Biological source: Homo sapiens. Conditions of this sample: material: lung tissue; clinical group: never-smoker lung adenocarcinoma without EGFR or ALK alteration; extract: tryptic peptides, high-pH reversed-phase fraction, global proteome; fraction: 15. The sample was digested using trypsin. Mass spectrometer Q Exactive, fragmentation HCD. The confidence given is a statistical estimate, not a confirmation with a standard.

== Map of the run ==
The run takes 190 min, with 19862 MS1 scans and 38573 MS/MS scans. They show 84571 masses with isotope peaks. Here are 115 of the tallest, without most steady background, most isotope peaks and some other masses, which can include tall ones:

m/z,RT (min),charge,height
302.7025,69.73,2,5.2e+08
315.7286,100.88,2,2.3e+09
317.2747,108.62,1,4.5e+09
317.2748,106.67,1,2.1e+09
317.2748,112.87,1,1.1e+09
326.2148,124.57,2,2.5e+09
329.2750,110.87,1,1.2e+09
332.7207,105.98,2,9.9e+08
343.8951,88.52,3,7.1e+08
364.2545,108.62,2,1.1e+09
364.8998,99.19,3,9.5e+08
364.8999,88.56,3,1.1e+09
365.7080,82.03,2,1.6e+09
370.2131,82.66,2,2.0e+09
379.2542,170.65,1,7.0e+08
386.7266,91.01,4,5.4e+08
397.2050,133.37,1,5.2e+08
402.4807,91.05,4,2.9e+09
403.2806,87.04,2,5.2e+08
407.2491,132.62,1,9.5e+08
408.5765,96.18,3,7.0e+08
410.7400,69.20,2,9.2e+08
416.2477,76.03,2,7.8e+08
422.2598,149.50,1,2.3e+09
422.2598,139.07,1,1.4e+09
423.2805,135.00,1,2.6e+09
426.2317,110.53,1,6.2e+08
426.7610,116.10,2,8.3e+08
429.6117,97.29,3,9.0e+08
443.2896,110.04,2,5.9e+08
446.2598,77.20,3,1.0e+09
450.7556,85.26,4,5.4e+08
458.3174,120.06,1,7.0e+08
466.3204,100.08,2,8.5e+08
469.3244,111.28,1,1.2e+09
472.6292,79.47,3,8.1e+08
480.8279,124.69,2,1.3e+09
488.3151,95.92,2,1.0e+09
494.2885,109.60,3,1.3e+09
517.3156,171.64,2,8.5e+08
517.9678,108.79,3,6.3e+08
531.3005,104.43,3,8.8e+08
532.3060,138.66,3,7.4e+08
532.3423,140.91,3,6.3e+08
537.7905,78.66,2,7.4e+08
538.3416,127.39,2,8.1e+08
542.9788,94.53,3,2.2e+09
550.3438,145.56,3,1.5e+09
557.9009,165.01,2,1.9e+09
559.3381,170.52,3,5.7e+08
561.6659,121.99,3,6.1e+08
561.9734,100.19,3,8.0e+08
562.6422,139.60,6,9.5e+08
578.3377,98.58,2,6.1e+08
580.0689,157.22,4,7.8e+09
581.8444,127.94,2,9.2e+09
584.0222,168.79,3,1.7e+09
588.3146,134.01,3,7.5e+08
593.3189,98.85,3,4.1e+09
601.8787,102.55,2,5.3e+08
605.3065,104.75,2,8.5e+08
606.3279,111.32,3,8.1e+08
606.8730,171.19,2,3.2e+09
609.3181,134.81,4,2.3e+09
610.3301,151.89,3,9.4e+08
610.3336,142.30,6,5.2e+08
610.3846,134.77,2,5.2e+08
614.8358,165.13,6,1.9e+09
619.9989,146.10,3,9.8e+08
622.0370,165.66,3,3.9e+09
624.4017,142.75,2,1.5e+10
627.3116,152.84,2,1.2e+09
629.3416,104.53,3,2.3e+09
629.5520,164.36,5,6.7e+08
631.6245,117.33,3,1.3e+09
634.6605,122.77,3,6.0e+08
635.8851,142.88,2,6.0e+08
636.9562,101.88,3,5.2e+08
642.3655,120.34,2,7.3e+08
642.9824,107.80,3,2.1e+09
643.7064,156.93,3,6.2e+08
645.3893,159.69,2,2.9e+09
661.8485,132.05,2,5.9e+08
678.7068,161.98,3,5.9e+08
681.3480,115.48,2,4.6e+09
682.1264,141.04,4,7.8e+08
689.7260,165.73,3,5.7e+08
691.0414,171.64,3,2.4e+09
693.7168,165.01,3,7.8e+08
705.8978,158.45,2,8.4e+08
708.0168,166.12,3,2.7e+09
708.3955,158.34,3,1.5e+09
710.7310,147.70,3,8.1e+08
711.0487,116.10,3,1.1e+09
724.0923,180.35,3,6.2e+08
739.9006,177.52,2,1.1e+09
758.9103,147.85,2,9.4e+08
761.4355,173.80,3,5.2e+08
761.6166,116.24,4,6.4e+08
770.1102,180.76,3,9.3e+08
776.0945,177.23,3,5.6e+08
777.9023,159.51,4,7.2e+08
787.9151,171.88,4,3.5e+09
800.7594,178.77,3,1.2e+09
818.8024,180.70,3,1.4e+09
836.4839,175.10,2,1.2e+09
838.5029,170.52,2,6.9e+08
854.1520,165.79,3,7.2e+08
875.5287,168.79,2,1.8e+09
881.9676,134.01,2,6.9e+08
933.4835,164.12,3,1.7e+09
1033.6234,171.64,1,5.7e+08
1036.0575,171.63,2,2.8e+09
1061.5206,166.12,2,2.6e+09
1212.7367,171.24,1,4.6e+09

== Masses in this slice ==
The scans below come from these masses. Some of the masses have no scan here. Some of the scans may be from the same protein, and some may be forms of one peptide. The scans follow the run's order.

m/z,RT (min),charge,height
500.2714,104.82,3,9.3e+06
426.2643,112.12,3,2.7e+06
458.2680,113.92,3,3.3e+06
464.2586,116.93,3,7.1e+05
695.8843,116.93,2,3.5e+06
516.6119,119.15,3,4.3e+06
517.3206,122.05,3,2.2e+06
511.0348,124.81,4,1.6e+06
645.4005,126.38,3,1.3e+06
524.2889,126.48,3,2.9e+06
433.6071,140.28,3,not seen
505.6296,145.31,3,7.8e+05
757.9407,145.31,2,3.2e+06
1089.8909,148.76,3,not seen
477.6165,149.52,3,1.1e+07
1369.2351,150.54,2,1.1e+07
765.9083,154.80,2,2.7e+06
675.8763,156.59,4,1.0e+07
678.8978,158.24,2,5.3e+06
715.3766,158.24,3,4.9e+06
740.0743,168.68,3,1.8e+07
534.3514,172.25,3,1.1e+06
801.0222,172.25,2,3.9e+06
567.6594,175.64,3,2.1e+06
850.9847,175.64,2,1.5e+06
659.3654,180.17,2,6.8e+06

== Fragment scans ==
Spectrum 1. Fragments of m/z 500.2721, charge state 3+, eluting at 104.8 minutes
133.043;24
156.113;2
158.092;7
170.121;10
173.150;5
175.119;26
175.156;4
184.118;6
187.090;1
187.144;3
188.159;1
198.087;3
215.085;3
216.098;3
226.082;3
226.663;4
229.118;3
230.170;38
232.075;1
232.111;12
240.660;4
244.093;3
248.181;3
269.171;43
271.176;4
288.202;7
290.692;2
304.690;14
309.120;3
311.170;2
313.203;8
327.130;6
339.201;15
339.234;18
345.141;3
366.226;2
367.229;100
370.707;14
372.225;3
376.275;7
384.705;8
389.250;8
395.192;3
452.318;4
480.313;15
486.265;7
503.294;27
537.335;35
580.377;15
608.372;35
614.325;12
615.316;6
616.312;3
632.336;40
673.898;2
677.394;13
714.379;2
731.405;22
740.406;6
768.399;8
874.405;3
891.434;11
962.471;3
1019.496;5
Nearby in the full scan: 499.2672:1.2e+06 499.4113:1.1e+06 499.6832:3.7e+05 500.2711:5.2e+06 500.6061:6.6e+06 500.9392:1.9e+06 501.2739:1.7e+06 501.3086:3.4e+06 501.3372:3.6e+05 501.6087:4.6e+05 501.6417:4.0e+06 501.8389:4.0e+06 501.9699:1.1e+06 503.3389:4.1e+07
Best hit: [TMT6plex]-HIGAC[Carbamidomethyl]VENTLR
Match confidence: firm
Matched peaks: 133.043 is imm. C(cam) | 158.092 is y1-NH3 | 175.119 is y1 | 184.118 is b1^2 | 198.087 is int(NT-H2O) | 216.098 is int(NT) | 226.082 is int(EN-H2O) | 229.118 is int(VE) | 230.170 is cleaved tag | 232.075 is int(AC[Carbamidomethyl]) | 240.660 is b2^2 | 244.093 is int(EN) | 269.171 is b3^2 | 271.176 is y2-NH3 | 288.202 is y2 | 304.690 is b4^2 | 327.130 is int(ENT-H2O) | 339.234 is a1 | 345.141 is int(ENT) | 367.229 is b1 | 372.225 is y3-NH3 | 384.705 is b5^2 | 389.250 is y3 | 452.318 is a2 | 480.313 is b2 | 486.265 is y4-NH3 | 503.294 is y4 | 537.335 is b3 | 580.377 is a4 | 608.372 is b4 | 614.325 is y5-H2O | 632.336 is y5 | 714.379 is y6-NH3 | 731.405 is y6 | 740.406 is a5 | 768.399 is b5 | 874.405 is y7-NH3 | 891.434 is y7 | 962.471 is y8 | 1019.496 is y9

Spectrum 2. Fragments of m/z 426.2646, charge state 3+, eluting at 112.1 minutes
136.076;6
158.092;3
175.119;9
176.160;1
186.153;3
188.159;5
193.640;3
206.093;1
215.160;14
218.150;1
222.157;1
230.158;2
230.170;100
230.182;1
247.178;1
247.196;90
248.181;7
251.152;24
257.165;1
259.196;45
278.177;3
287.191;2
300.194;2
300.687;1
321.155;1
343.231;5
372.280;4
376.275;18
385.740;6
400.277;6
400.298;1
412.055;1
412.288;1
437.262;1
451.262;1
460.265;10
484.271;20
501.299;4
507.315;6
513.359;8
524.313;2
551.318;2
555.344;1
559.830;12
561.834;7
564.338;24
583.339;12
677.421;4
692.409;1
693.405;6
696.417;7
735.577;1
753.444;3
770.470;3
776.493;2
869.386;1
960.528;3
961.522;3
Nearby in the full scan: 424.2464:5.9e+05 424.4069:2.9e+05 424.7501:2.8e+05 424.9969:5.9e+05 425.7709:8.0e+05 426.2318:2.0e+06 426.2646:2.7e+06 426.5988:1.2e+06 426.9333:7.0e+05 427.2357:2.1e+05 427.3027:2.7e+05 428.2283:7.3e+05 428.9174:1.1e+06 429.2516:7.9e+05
Best hit: [TMT6plex]-RDVLGMK[TMT6plex]
Match confidence: firm
Matched peaks: 193.640 is b1^2 | 230.170 is cleaved tag | 251.152 is b2^2 | 300.687 is b3^2 | 376.275 is y1 | 385.740 is b5^2 | 437.262 is y6-H2O^2 | 451.262 is b6^2 | 484.271 is b2-NH3 | 501.299 is b2 | 507.315 is y2 | 564.338 is y3 | 583.339 is b3-NH3 | 677.421 is y4 | 696.417 is b4-NH3 | 753.444 is b5-NH3 | 770.470 is b5 | 776.493 is y5

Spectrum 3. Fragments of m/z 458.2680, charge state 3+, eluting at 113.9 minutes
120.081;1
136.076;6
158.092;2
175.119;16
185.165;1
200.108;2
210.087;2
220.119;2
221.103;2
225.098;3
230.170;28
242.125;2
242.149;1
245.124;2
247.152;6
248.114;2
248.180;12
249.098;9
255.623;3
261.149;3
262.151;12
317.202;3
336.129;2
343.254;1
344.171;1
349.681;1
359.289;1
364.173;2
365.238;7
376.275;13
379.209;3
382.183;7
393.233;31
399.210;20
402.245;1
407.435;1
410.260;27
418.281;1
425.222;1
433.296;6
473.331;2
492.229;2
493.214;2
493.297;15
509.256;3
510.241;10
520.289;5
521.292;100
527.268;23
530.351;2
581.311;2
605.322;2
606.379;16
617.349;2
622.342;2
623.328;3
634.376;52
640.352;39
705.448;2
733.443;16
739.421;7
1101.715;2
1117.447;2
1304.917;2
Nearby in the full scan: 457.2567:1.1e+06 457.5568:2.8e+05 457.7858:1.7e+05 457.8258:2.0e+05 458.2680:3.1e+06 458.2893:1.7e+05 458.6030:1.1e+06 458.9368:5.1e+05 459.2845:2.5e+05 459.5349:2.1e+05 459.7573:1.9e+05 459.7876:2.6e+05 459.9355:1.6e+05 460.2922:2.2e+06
Best hit: [TMT6plex]-YQLVLQHSR
Match confidence: firm
Matched peaks: 136.076 is imm. Y | 158.092 is y1-NH3 | 175.119 is y1 | 200.108 is y3^2 | 225.098 is int(HS) | 230.170 is cleaved tag | 242.149 is int(QL) | 245.124 is y2-NH3 | 255.623 is y4-NH3^2 | 262.151 is y2 | 365.238 is a1 | 379.209 is int(LQH) | 382.183 is y3-NH3 | 393.233 is b1 | 399.210 is y3 | 493.297 is a2 | 509.256 is y4-H2O | 510.241 is y4-NH3 | 521.292 is b2 | 527.268 is y4 | 606.379 is a3 | 617.349 is b3-NH3 | 622.342 is y5-H2O | 623.328 is y5-NH3 | 634.376 is b3 | 640.352 is y5 | 705.448 is a4 | 733.443 is b4 | 739.421 is y6

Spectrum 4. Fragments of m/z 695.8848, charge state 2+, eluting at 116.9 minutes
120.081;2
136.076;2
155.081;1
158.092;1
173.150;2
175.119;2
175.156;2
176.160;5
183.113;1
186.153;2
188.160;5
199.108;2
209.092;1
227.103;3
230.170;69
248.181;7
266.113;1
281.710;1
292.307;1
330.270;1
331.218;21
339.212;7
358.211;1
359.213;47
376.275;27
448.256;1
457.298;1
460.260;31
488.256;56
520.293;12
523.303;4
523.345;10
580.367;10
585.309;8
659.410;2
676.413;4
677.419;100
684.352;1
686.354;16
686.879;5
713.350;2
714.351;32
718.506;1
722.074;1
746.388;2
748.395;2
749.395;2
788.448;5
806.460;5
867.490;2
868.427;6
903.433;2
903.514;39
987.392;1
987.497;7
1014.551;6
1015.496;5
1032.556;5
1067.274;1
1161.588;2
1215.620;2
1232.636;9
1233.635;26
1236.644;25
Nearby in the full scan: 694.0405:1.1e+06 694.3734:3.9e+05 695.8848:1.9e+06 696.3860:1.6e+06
Best hit: [TMT6plex]-EEPEPGFK[TMT6plex]
Match confidence: firm
Matched peaks: 120.081 is imm. F | 155.081 is int(PG) | 199.108 is int(EP-CO) | 209.092 is int(EP-H2O) | 227.103 is int(EP) | 230.170 is cleaved tag | 331.218 is a1 | 339.212 is y4^2 | 359.213 is b1 | 376.275 is y1 | 460.260 is a2 | 488.256 is b2 | 523.345 is y2 | 580.367 is y3 | 585.309 is b3 | 659.410 is y4-H2O | 677.419 is y4 | 686.354 is a4 | 686.879 is precursor-H2O^2 | 714.351 is b4 | 788.448 is y5-H2O | 806.460 is y5 | 868.427 is b6 | 903.514 is y6 | 987.497 is a7 | 1014.551 is y7-H2O | 1015.496 is b7 | 1032.556 is y7

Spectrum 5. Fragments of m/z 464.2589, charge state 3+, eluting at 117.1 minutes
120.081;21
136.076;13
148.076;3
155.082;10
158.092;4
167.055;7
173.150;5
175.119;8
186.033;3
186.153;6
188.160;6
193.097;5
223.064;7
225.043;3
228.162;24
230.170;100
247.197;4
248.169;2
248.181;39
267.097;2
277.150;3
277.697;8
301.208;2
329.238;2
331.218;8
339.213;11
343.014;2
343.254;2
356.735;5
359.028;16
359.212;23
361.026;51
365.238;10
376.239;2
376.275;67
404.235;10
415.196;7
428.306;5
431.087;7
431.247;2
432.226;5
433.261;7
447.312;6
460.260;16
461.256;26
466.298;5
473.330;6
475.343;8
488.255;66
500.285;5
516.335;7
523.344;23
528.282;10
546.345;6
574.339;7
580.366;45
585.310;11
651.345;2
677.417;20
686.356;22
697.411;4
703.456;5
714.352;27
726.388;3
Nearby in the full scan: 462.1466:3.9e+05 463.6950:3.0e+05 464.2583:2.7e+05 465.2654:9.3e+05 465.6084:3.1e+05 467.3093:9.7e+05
Same neutral mass as scan 4, at another charge and at about the same time. Shared peaks include that scan's b2, b3, b4, y1, y2, y3, y4 and y4^2.
Best hit: [TMT6plex]-EEPEPGFK[TMT6plex]
Match confidence: firm
Matched peaks: 120.081 is imm. F | 230.170 is cleaved tag | 331.218 is a1 | 339.213 is y4^2 | 359.212 is b1 | 376.275 is y1 | 460.260 is a2 | 488.255 is b2 | 523.344 is y2 | 580.366 is y3 | 585.310 is b3 | 677.417 is y4 | 686.356 is a4 | 714.352 is b4

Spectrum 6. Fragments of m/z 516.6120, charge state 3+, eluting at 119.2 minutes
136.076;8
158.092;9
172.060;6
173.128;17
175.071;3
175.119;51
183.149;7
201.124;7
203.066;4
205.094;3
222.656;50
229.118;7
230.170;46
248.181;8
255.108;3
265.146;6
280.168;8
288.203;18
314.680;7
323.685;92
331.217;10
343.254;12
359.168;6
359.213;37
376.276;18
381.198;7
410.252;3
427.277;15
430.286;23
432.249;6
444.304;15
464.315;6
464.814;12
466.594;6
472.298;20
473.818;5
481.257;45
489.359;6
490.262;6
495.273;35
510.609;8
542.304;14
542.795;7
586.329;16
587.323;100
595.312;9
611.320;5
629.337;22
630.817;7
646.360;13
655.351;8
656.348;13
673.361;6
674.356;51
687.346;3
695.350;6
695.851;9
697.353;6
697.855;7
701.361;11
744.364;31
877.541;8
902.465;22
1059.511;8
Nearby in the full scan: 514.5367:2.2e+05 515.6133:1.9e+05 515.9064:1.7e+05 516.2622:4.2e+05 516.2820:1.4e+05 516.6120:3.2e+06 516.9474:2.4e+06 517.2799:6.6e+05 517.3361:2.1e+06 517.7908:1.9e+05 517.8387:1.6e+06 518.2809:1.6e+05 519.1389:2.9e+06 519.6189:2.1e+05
Best hit: [TMT6plex]-ELDSLN[Deamidated]SDRLR
Match confidence: firm
Matched peaks: 158.092 is y1-NH3 | 173.128 is int(SL-CO) | 175.071 is int(DS-CO) | 175.119 is y1 | 201.124 is int(SL) | 203.066 is int(DS) | 222.656 is y3^2 | 229.118 is int(LD) | 230.170 is cleaved tag | 280.168 is y4^2 | 288.203 is y2 | 314.680 is y5-H2O^2 | 323.685 is y5^2 | 331.217 is a1 | 359.168 is int(SDR) | 359.213 is b1 | 381.198 is y6^2 | 427.277 is y3-NH3 | 444.304 is y3 | 472.298 is b2 | 481.257 is y8^2 | 510.609 is precursor-H2O^3 | 542.304 is y4-NH3 | 587.323 is b3 | 595.312 is y10^2 | 629.337 is y5-NH3 | 630.817 is b9^2 | 646.360 is y5 | 656.348 is b4-H2O | 674.356 is b4 | 744.364 is y6-NH3 | 902.465 is b6 | 1059.511 is y9-NH3

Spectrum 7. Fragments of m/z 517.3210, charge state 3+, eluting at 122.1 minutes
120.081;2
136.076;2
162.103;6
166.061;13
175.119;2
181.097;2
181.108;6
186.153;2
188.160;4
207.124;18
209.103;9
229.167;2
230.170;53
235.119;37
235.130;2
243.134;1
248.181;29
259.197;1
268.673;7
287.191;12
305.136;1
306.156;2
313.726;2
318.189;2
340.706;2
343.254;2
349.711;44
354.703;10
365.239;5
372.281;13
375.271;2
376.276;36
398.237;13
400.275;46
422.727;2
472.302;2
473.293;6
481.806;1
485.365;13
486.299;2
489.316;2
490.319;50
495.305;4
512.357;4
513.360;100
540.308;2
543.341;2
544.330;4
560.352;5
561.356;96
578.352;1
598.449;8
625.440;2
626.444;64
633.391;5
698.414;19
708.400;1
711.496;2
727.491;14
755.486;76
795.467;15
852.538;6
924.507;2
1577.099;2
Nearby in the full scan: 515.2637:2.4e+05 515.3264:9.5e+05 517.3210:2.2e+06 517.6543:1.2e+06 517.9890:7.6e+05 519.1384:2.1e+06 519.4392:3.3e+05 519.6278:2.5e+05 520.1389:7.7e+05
Best hit: [TMT6plex]-GLLLEPHANK[TMT6plex]
Match confidence: firm
Matched peaks: 181.108 is int(HA-CO) | 207.124 is int(PH-CO) | 209.103 is int(HA) | 230.170 is cleaved tag | 235.119 is int(PH) | 243.134 is int(LE) | 259.197 is a1 | 287.191 is b1 | 306.156 is int(PHA) | 349.711 is y4^2 | 372.281 is a2 | 376.276 is y1 | 398.237 is y5^2 | 400.275 is b2 | 473.293 is y2-NH3 | 485.365 is a3 | 486.299 is b7-H2O^2 | 490.319 is y2 | 495.305 is b7^2 | 513.360 is b3 | 544.330 is y3-NH3 | 561.356 is y3 | 598.449 is a4 | 626.444 is b4 | 698.414 is y4 | 727.491 is a5 | 755.486 is b5 | 795.467 is y5 | 852.538 is b6 | 924.507 is y6

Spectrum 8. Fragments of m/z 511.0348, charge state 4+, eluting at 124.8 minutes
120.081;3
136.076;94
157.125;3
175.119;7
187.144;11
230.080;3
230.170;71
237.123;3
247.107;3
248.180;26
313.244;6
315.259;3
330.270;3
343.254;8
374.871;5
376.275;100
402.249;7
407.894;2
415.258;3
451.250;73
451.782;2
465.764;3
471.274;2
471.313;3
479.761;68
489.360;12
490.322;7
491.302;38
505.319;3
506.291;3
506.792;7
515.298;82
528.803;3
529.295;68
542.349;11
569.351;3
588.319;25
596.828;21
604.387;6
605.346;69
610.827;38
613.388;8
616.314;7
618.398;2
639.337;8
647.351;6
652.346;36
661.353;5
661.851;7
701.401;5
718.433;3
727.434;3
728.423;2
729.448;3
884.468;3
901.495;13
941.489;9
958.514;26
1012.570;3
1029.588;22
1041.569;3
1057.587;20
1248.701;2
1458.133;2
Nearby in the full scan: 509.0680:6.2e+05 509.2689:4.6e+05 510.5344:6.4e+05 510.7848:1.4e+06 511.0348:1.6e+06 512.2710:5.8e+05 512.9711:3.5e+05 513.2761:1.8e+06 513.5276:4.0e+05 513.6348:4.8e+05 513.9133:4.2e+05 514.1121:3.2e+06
Best hit: not identified

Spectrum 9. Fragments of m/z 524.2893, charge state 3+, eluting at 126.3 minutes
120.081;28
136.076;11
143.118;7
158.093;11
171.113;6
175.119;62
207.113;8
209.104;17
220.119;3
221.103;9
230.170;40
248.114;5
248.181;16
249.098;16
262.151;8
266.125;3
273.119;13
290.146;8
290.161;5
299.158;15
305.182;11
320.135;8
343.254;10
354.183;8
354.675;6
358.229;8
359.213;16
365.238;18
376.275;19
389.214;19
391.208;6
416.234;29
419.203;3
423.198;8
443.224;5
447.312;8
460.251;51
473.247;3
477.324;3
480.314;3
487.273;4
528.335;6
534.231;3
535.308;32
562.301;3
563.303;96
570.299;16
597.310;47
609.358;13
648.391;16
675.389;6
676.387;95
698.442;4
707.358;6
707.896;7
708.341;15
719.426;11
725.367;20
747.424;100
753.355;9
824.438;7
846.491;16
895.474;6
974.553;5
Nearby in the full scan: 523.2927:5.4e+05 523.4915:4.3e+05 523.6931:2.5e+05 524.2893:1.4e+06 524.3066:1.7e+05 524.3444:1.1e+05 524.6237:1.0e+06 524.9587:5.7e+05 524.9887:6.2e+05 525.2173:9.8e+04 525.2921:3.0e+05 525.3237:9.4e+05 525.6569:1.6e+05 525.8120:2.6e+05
Best hit: [TMT6plex]-EGFLAVQHAVDR
Match confidence: firm
Matched peaks: 120.081 is imm. F | 143.118 is int(AV-CO) | 158.093 is y1-NH3 | 171.113 is int(AV) | 175.119 is y1 | 209.104 is int(HA) | 230.170 is cleaved tag | 266.125 is int(QH) | 273.119 is y2-NH3 | 290.146 is y2 | 299.158 is y5^2 | 354.183 is y6-H2O^2 | 354.675 is y6-NH3^2 | 359.213 is b1 | 389.214 is y3 | 416.234 is b2 | 423.198 is int(HAVD) | 443.224 is y4-NH3 | 460.251 is y4 | 535.308 is a3 | 563.303 is b3 | 597.310 is y5 | 648.391 is a4 | 676.387 is b4 | 707.358 is y6-H2O | 708.341 is y6-NH3 | 719.426 is a5 | 725.367 is y6 | 747.424 is b5 | 824.438 is y7 | 846.491 is b6 | 895.474 is y8 | 974.553 is b7

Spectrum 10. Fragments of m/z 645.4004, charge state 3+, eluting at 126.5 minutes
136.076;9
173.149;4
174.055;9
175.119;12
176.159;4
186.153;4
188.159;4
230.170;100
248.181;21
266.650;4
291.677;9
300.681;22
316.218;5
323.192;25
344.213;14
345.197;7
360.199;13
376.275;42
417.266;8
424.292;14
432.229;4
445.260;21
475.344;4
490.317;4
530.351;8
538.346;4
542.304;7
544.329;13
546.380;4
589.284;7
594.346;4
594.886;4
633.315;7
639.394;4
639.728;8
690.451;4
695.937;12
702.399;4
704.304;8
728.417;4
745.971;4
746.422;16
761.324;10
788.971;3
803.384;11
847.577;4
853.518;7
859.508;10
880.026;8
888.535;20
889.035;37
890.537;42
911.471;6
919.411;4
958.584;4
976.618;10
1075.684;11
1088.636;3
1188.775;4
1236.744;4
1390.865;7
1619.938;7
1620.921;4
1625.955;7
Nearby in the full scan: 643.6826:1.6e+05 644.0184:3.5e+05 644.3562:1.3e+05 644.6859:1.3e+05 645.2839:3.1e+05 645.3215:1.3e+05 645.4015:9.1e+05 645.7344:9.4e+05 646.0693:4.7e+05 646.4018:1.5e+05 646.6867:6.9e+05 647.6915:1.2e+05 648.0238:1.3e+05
Best hit: no peptide assigned

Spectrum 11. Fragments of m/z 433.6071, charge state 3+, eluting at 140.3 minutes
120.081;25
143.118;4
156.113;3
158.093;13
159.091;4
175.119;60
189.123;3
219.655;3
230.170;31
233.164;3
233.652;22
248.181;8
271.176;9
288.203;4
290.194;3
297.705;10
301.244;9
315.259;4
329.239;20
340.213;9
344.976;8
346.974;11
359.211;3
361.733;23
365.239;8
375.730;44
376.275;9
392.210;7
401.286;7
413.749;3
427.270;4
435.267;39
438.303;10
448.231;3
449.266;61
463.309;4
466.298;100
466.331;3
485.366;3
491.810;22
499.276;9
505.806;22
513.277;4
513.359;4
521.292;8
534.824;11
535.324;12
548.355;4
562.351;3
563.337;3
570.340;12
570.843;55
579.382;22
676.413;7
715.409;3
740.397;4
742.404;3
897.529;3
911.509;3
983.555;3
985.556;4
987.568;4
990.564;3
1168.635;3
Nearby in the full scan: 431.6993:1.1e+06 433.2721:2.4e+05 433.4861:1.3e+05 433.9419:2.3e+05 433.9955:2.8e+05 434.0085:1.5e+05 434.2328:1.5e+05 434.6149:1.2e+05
Best hit: none found

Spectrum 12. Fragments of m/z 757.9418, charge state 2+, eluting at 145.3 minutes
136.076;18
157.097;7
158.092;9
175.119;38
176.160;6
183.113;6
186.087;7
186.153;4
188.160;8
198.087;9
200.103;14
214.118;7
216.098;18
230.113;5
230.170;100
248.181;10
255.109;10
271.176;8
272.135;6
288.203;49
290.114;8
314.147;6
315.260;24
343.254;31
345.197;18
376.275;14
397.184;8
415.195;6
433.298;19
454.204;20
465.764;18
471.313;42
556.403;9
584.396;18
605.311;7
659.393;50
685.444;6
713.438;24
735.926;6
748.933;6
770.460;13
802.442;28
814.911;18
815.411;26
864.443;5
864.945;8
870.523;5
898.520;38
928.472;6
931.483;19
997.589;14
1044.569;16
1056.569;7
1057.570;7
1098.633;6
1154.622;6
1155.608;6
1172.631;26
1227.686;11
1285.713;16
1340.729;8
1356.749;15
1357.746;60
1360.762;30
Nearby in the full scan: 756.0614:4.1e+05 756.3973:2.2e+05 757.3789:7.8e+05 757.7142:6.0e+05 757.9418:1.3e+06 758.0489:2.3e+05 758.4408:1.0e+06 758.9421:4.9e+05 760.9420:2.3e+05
Best hit: [TMT6plex]-LQLEGQVTELR
Match confidence: firm
Matched peaks: 158.092 is y1-NH3 | 175.119 is y1 | 186.087 is int(GQ) | 230.170 is cleaved tag | 271.176 is y2-NH3 | 288.203 is y2 | 315.260 is a1 | 343.254 is b1 | 471.313 is b2 | 556.403 is a3 | 584.396 is b3 | 685.444 is a4 | 713.438 is b4 | 748.933 is precursor-H2O^2 | 770.460 is b5 | 802.442 is y7 | 870.523 is a6 | 898.520 is b6 | 931.483 is y8 | 997.589 is b7 | 1044.569 is y9 | 1098.633 is b8 | 1154.622 is y10-H2O | 1155.608 is y10-NH3 | 1172.631 is y10 | 1227.686 is b9

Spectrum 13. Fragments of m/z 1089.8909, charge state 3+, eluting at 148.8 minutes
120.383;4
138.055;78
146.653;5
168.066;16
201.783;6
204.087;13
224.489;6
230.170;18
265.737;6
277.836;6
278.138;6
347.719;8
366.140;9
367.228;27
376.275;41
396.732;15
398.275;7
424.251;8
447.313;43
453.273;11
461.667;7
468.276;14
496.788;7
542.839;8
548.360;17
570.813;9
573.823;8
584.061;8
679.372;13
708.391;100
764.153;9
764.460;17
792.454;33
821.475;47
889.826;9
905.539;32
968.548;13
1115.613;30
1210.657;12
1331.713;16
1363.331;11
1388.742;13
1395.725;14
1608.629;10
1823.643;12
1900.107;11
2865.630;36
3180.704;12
Best hit: none found

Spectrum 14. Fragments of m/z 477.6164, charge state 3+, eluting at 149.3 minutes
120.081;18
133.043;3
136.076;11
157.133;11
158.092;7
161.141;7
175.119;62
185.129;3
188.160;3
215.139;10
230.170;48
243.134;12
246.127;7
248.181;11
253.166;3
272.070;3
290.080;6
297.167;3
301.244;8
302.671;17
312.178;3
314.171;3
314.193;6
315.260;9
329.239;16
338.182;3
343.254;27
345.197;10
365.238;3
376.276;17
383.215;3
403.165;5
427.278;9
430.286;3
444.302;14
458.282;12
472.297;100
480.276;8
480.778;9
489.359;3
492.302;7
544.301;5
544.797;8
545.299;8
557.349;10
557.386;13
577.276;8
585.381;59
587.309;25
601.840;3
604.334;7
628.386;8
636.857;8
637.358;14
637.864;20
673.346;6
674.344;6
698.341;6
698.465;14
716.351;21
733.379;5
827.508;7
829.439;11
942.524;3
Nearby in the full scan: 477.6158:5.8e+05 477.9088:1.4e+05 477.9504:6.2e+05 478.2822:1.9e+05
Best hit: [TMT6plex]-LELLEC[Carbamidomethyl]IRR
Match confidence: firm
Matched peaks: 133.043 is imm. C(cam) | 158.092 is y1-NH3 | 175.119 is y1 | 215.139 is int(EL-CO) | 230.170 is cleaved tag | 243.134 is int(EL) | 272.070 is int(EC[Carbamidomethyl]-H2O) | 290.080 is int(EC[Carbamidomethyl]) | 302.671 is y4^2 | 314.193 is y2-NH3 | 315.260 is a1 | 343.254 is b1 | 403.165 is int(LEC[Carbamidomethyl]) | 427.278 is y3-NH3 | 444.302 is y3 | 472.297 is b2 | 480.276 is y7^2 | 480.778 is y7^2 isotope | 544.797 is y8^2 | 545.299 is y8^2 isotope | 557.386 is a3 | 585.381 is b3 | 587.309 is y4-NH3 | 604.334 is y4 | 698.465 is b4 | 716.351 is y5-NH3 | 733.379 is y5 | 827.508 is b5 | 829.439 is y6-NH3 | 942.524 is y7-NH3

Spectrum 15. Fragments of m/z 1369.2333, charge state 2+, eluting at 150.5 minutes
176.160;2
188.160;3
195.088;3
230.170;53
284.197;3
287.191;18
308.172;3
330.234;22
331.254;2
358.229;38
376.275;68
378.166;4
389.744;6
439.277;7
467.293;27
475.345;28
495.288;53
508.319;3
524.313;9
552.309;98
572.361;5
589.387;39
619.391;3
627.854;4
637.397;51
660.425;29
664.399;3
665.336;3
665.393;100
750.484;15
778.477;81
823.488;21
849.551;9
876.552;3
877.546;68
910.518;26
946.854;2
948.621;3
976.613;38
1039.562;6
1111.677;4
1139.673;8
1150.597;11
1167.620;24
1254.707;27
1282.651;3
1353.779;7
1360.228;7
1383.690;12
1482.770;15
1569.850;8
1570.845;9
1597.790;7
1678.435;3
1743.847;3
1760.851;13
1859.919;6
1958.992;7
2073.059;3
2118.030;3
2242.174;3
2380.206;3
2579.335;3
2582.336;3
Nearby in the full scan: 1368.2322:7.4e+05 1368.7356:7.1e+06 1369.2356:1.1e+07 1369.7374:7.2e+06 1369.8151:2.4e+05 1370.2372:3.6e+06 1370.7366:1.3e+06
Best hit: [TMT6plex]-GAHGIIVVYDVTDQESYANVK[TMT6plex] with an M+1 precursor
Match confidence: firm
Matched peaks: 195.088 is int(HG) | 230.170 is cleaved tag | 284.197 is int(GII) | 287.191 is b1 | 308.172 is int(HGI) | 330.234 is a2 | 358.229 is b2 | 376.275 is y1 | 378.166 is int(VYD) | 467.293 is a3 | 475.345 is y2 | 495.288 is b3 | 524.313 is a4 | 552.309 is b4 | 572.361 is y3-NH3 | 589.387 is y3 | 627.854 is b10^2 | 637.397 is a5 | 660.425 is y4 | 665.393 is b5 | 750.484 is a6 | 778.477 is b6 | 823.488 is y5 | 849.551 is a7 | 877.546 is b7 | 910.518 is y6 | 948.621 is a8 | 976.613 is b8 | 1039.562 is y7 | 1111.677 is a9 | 1139.673 is b9 | 1150.597 is y8-NH3 | 1167.620 is y8 | 1254.707 is b10 | 1282.651 is y9 | 1353.779 is b11 | 1360.228 is precursor-NH3^2 | 1383.690 is y10 | 1482.770 is y11 | 1569.850 is b13 | 1570.845 is b13 isotope | 1597.790 is y12 | 1760.851 is y13 | 1859.919 is y14 | 1958.992 is y15 | 2242.174 is y18

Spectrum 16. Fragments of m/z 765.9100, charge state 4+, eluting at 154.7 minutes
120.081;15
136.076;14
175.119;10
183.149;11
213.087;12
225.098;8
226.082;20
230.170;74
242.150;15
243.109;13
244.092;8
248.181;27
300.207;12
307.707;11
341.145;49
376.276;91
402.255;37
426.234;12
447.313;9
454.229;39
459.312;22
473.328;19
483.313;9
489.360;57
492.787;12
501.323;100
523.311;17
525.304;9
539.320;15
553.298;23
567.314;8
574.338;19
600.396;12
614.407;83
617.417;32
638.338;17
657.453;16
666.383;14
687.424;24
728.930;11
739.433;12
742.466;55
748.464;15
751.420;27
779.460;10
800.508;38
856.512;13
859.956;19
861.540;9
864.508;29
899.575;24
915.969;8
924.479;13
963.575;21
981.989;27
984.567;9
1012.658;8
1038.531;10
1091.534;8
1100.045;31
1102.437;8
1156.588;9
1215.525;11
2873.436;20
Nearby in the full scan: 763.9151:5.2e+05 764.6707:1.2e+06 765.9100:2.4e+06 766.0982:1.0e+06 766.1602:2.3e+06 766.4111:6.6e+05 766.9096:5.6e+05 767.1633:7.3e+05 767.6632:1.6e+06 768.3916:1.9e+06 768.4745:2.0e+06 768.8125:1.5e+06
Best hit: [TMT6plex]-ATVLQNQLDESQQERNDLMQLK[TMT6plex] with an M+1 precursor
Match confidence: firm
Matched peaks: 230.170 is cleaved tag | 242.150 is int(LQ) | 243.109 is int(QN) | 376.276 is y1 | 402.255 is b2 | 473.328 is a3 | 483.313 is b3-H2O | 489.360 is y2 | 501.323 is b3 | 600.396 is y3-NH3 | 614.407 is b4 | 617.417 is y3 | 742.466 is b5 | 748.464 is y4 | 856.512 is b6 | 859.956 is y12^2 | 861.540 is y5 | 915.969 is y13-NH3^2 | 924.479 is y13^2 | 981.989 is y14^2 | 984.567 is b7 | 1038.531 is y15^2 | 1091.534 is b17-NH3^2 | 1100.045 is b17^2 | 1156.588 is b18^2

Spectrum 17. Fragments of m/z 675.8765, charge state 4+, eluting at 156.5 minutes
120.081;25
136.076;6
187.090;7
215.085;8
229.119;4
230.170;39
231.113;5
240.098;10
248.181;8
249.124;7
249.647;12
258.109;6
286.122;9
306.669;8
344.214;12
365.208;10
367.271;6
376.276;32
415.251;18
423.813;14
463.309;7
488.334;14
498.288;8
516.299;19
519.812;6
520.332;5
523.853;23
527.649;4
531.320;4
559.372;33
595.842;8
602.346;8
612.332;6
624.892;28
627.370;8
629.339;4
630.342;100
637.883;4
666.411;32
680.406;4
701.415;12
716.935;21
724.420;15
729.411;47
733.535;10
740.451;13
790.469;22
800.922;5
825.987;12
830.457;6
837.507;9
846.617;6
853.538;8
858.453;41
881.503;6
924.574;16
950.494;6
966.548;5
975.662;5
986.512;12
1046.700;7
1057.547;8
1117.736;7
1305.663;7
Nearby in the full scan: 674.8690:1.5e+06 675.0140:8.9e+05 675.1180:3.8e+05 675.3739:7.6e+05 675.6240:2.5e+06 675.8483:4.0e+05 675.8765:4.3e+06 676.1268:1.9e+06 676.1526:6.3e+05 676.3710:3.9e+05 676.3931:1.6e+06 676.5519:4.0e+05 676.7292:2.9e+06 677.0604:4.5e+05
Best hit: [TMT6plex]-NATNVEQAFM[Oxidation]TMAAEIK[TMT6plex]K[TMT6plex]
Match confidence: fair
Lower-ranked matches: [TMT6plex]-NATNVEQSFMTMAAEIK[TMT6plex]K[TMT6plex] (speculative)
More than one peptide fits the precursor and some of the fragments.
Matched peaks, taking the likeliest candidate: 120.081 is imm. F | 229.119 is int(VE) | 230.170 is cleaved tag | 240.098 is int(EQ-H2O) | 258.109 is int(EQ) | 344.214 is b1 | 367.271 is y2^2 | 376.276 is y1 | 415.251 is b2 | 423.813 is y3^2 | 488.334 is y4^2 | 498.288 is b3-H2O | 516.299 is b3 | 523.853 is y5^2 | 559.372 is y6^2 | 602.346 is a4 | 612.332 is b4-H2O | 624.892 is y7^2 | 630.342 is b4 | 666.411 is y8-H2O^2 | 701.415 is a5 | 729.411 is b5 | 733.535 is y2 | 830.457 is a6 | 846.617 is y3 | 858.453 is b6 | 975.662 is y4 | 986.512 is b7 | 1046.700 is y5 | 1057.547 is b8 | 1117.736 is y6

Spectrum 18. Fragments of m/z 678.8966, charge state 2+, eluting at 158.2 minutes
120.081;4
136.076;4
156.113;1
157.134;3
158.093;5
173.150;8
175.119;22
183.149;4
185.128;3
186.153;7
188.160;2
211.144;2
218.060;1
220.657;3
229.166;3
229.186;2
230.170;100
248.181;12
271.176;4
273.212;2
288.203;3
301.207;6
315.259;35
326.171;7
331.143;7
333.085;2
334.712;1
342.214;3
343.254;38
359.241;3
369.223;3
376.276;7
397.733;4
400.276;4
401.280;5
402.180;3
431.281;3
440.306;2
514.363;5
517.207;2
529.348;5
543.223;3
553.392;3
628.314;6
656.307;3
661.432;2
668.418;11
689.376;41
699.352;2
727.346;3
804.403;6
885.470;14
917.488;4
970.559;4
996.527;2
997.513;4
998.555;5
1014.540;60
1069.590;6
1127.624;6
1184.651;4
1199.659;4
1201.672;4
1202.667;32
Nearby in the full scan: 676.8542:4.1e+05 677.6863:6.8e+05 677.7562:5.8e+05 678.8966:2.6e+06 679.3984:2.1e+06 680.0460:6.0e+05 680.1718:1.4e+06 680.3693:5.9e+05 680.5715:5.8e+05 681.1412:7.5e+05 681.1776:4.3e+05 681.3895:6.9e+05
Best hit: [TMT6plex]-LPLDC[Carbamidomethyl]GLALR
Match confidence: firm
Matched peaks: 157.134 is int(LA-CO) | 158.093 is y1-NH3 | 175.119 is y1 | 183.149 is int(PL-CO) | 185.128 is int(LA) | 211.144 is int(PL) | 218.060 is int(C[Carbamidomethyl]G) | 230.170 is cleaved tag | 271.176 is y2-NH3 | 288.203 is y2 | 315.259 is a1 | 326.171 is int(PLD) | 331.143 is int(C[Carbamidomethyl]GL) | 333.085 is int(DC[Carbamidomethyl]G) | 342.214 is y3-NH3 | 343.254 is b1 | 359.241 is y3 | 402.180 is int(C[Carbamidomethyl]GLA) | 440.306 is b2 | 529.348 is y5 | 543.223 is int(PLDC[Carbamidomethyl]G) | 553.392 is b3 | 656.307 is int(PLDC[Carbamidomethyl]GL) | 668.418 is b4 | 689.376 is y6 | 804.403 is y7 | 885.470 is b6 | 917.488 is y8 | 970.559 is a7 | 996.527 is y9-H2O | 997.513 is y9-NH3 | 998.555 is b7 | 1014.540 is y9 | 1069.590 is b8

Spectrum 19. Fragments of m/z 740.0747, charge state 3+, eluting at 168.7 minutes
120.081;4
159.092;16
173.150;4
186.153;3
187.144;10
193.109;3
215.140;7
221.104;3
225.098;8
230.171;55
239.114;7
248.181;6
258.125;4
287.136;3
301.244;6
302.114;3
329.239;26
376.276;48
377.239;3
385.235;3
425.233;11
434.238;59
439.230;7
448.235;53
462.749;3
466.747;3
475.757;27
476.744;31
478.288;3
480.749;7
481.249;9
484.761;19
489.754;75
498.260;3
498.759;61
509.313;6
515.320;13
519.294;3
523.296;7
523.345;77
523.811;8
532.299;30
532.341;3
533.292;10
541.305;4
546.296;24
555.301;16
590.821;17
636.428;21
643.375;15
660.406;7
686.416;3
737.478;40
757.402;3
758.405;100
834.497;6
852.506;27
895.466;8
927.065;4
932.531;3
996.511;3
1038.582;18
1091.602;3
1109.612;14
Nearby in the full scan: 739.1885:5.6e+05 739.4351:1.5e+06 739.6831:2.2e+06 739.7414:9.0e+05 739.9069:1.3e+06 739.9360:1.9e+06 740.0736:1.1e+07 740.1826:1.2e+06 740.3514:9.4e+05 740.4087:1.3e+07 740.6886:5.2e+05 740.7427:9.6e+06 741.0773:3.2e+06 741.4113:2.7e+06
Best hit: [TMT6plex]-VWQDHTLAWDTIFK[TMT6plex]
Match confidence: firm
Matched peaks: 120.081 is imm. F | 159.092 is imm. W | 187.144 is int(TL-CO) | 215.140 is int(TL) | 221.104 is int(HT-H2O) | 230.171 is cleaved tag | 239.114 is int(HT) | 258.125 is int(AW) | 301.244 is a1 | 302.114 is int(WD) | 329.239 is b1 | 376.276 is y1 | 439.230 is b5-H2O^2 | 448.235 is b5^2 | 489.754 is b6-H2O^2 | 498.759 is b6^2 | 515.320 is b2 | 523.345 is y2 | 546.296 is b7-H2O^2 | 555.301 is b7^2 | 590.821 is b8^2 | 636.428 is y3 | 643.375 is b3 | 737.478 is y4 | 758.405 is b4 | 834.497 is y5-H2O | 852.506 is y5 | 895.466 is b5 | 996.511 is b6 | 1038.582 is y6 | 1109.612 is precursor^2

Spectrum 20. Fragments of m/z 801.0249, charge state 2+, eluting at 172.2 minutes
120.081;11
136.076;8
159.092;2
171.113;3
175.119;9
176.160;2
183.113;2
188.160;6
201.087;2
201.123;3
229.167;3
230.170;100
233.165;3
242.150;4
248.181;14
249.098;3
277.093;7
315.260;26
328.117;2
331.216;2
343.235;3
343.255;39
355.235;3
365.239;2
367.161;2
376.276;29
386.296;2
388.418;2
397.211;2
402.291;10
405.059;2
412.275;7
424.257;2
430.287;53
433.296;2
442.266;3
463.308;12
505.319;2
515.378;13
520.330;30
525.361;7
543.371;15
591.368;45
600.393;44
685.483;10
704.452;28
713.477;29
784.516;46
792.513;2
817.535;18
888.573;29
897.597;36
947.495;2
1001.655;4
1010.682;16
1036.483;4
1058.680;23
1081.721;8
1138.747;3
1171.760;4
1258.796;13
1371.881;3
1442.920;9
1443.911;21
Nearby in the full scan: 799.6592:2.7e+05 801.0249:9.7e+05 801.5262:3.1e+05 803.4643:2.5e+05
Best hit: [TMT6plex]-LSIGIALIAGSK[TMT6plex]
Match confidence: firm
Matched peaks: 171.113 is int(IG) | 183.113 is int(SI-H2O) | 201.123 is int(SI) | 230.170 is cleaved tag | 242.150 is int(GIA) | 315.260 is a1 | 343.255 is b1 | 355.235 is int(IGIA) | 376.276 is y1 | 402.291 is a2 | 412.275 is b2-H2O | 430.287 is b2 | 463.308 is y2 | 515.378 is a3 | 520.330 is y3 | 525.361 is b3-H2O | 543.371 is b3 | 591.368 is y4 | 600.393 is b4 | 685.483 is a5 | 704.452 is y5 | 713.477 is b5 | 784.516 is b6 | 792.513 is precursor-NH3^2 | 817.535 is y6 | 888.573 is y7 | 897.597 is b7 | 1001.655 is y8 | 1010.682 is b8 | 1058.680 is y9 | 1081.721 is b9 | 1138.747 is b10 | 1171.760 is y10 | 1258.796 is y11

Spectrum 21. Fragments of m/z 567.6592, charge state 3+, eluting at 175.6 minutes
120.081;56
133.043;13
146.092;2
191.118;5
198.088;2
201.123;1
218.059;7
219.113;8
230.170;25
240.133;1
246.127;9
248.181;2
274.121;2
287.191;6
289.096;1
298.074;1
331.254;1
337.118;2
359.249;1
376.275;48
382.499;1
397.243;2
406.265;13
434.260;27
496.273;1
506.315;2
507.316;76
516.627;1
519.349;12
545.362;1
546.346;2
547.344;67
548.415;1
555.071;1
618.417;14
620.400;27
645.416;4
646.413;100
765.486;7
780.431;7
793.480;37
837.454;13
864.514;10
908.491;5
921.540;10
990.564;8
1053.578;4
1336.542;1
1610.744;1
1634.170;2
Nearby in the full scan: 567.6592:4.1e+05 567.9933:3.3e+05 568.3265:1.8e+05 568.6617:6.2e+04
Best hit: [TMT6plex]-GFLVFAGC[Carbamidomethyl]LMK[TMT6plex]
Match confidence: firm
Matched peaks: 120.081 is imm. F | 133.043 is imm. C(cam) | 191.118 is int(FA-CO) | 218.059 is int(GC[Carbamidomethyl]) | 219.113 is int(FA) | 230.170 is cleaved tag | 246.127 is int(C[Carbamidomethyl]L-CO) | 274.121 is int(C[Carbamidomethyl]L) | 287.191 is b1 | 289.096 is int(AGC[Carbamidomethyl]) | 359.249 is y1-NH3 | 376.275 is y1 | 406.265 is a2 | 434.260 is b2 | 507.316 is y2 | 519.349 is a3 | 547.344 is b3 | 618.417 is a4 | 620.400 is y3 | 646.413 is b4 | 765.486 is a5 | 780.431 is y4 | 793.480 is b5 | 837.454 is y5 | 864.514 is b6 | 908.491 is y6 | 921.540 is b7

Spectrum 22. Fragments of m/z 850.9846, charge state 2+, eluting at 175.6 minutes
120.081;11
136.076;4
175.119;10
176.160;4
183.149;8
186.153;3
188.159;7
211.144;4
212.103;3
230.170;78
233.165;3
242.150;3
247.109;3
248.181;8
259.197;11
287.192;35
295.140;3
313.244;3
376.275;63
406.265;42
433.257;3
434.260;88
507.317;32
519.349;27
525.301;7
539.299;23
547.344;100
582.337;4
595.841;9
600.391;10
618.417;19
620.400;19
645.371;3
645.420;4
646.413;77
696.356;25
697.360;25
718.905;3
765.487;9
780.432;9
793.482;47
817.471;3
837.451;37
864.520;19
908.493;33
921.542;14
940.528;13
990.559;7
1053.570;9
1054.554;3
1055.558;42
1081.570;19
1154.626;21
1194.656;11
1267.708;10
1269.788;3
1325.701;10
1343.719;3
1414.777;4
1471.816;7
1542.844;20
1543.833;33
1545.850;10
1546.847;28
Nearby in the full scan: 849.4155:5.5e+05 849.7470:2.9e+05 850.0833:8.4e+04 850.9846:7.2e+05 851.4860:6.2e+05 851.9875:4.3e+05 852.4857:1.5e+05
Same neutral mass as scan 21, at another charge and at about the same time. Recurring here: that scan's b6, b7, y1, y2, y3, y4, y5 and y6.
Best hit: [TMT6plex]-GFLVFAGC[Carbamidomethyl]LMK[TMT6plex]
Match confidence: firm
Matched peaks: 120.081 is imm. F | 230.170 is cleaved tag | 259.197 is a1 | 287.192 is b1 | 376.275 is y1 | 406.265 is a2 | 434.260 is b2 | 507.317 is y2 | 519.349 is a3 | 547.344 is b3 | 618.417 is a4 | 620.400 is y3 | 646.413 is b4 | 765.487 is a5 | 780.432 is y4 | 793.482 is b5 | 837.451 is y5 | 864.520 is b6 | 908.493 is y6 | 921.542 is b7 | 1053.570 is a8 | 1055.558 is y7 | 1081.570 is b8 | 1154.626 is y8 | 1194.656 is b9 | 1267.708 is y9 | 1325.701 is b10 | 1414.777 is y10

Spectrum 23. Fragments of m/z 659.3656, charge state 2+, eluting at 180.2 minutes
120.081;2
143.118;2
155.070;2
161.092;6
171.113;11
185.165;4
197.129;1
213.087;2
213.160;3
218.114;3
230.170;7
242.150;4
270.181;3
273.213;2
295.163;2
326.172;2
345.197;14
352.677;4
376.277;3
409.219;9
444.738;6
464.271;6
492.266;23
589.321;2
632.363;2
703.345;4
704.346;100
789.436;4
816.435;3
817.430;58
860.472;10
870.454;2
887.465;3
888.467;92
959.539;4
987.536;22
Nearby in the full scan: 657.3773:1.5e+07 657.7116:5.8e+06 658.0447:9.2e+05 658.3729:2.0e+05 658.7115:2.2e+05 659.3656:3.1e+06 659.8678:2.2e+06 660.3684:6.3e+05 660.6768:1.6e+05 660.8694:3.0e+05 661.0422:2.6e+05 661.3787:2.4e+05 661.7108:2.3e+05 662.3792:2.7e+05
Best hit: [TMT6plex]-DFPDLAVLGAA
Match confidence: firm
Matched peaks: 120.081 is imm. F | 143.118 is int(AV-CO) | 161.092 is y2 | 171.113 is int(AV) | 185.165 is int(VL-CO) | 213.087 is int(PD) | 213.160 is int(VL) | 218.114 is y3 | 230.170 is cleaved tag | 242.150 is int(LGA) | 270.181 is int(VLG) | 326.172 is int(PDL) | 345.197 is b1 | 464.271 is a2 | 492.266 is b2 | 589.321 is b3 | 704.346 is b4 | 789.436 is a5 | 817.430 is b5 | 860.472 is a6 | 870.454 is b6-H2O | 888.467 is b6 | 959.539 is a7 | 987.536 is b7

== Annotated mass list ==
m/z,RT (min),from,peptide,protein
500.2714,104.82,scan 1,[TMT6plex]-HIGAC[Carbamidomethyl]VENTLR,ABCA3
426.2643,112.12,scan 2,[TMT6plex]-RDVLGMK[TMT6plex],GLOD4
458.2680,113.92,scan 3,[TMT6plex]-YQLVLQHSR,TGFBI
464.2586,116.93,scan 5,[TMT6plex]-EEPEPGFK[TMT6plex],QARS1
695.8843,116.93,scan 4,[TMT6plex]-EEPEPGFK[TMT6plex],QARS1
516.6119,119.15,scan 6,[TMT6plex]-ELDSLN[Deamidated]SDRLR,BDH1
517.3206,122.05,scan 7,[TMT6plex]-GLLLEPHANK[TMT6plex],ABCA3
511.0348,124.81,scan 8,unknown,-
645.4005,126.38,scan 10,unknown,-
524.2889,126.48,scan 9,[TMT6plex]-EGFLAVQHAVDR,ABCA3
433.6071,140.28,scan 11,unknown,-
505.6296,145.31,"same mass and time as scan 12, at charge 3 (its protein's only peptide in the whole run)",[TMT6plex]-LQLEGQVTELR,CALCOCO1 (rests on one peptide)
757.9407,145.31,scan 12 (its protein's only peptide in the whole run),[TMT6plex]-LQLEGQVTELR,CALCOCO1 (rests on one peptide)
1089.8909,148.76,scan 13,unknown,-
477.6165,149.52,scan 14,[TMT6plex]-LELLEC[Carbamidomethyl]IRR,BCAT2
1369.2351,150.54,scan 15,[TMT6plex]-GAHGIIVVYDVTDQESYANVK[TMT6plex] with an M+1 precursor,RAB1B
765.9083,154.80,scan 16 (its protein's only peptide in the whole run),[TMT6plex]-ATVLQNQLDESQQERNDLMQLK[TMT6plex] with an M+1 precursor,CALCOCO1 (rests on one peptide)
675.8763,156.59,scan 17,[TMT6plex]-NATNVEQAFM[Oxidation]TMAAEIK[TMT6plex]K[TMT6plex] (uncertain),"RAB1B (or a close relative), if the peptide is right"
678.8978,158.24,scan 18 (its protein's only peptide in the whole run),[TMT6plex]-LPLDC[Carbamidomethyl]GLALR,TSPYL5 (rests on one peptide)
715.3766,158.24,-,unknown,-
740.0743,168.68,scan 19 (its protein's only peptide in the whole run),[TMT6plex]-VWQDHTLAWDTIFK[TMT6plex],CYP24A1 (rests on one peptide)
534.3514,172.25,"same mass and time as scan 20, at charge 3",[TMT6plex]-LSIGIALIAGSK[TMT6plex],ABCA3
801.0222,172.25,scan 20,[TMT6plex]-LSIGIALIAGSK[TMT6plex],ABCA3
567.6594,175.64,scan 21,[TMT6plex]-GFLVFAGC[Carbamidomethyl]LMK[TMT6plex],BDH1
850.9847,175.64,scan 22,[TMT6plex]-GFLVFAGC[Carbamidomethyl]LMK[TMT6plex],BDH1
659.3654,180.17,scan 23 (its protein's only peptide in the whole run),[TMT6plex]-DFPDLAVLGAA,GGA2 (rests on one peptide)

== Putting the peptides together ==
- Scans 1, 7, 9 and 20: 4 peptides of Phospholipid-transporting ATPase ABCA3 (ABCA3, Q99758). These scans cover residues 209-220, 673-684 and 1490-1510 of its 1704 residues.
- Scans 6, 21 and 22: 2 peptides of D-beta-hydroxybutyrate dehydrogenase, mitochondrial (BDH1, Q02338). These scans cover residues 79-89 and 98-108 of its 343 residues.
- Scans 12 and 16: 2 peptides of Calcium-binding and coiled-coil domain-containing protein 1 (CALCOCO1, Q9P1Z2). These scans cover residues 146-178 of its 691 residues.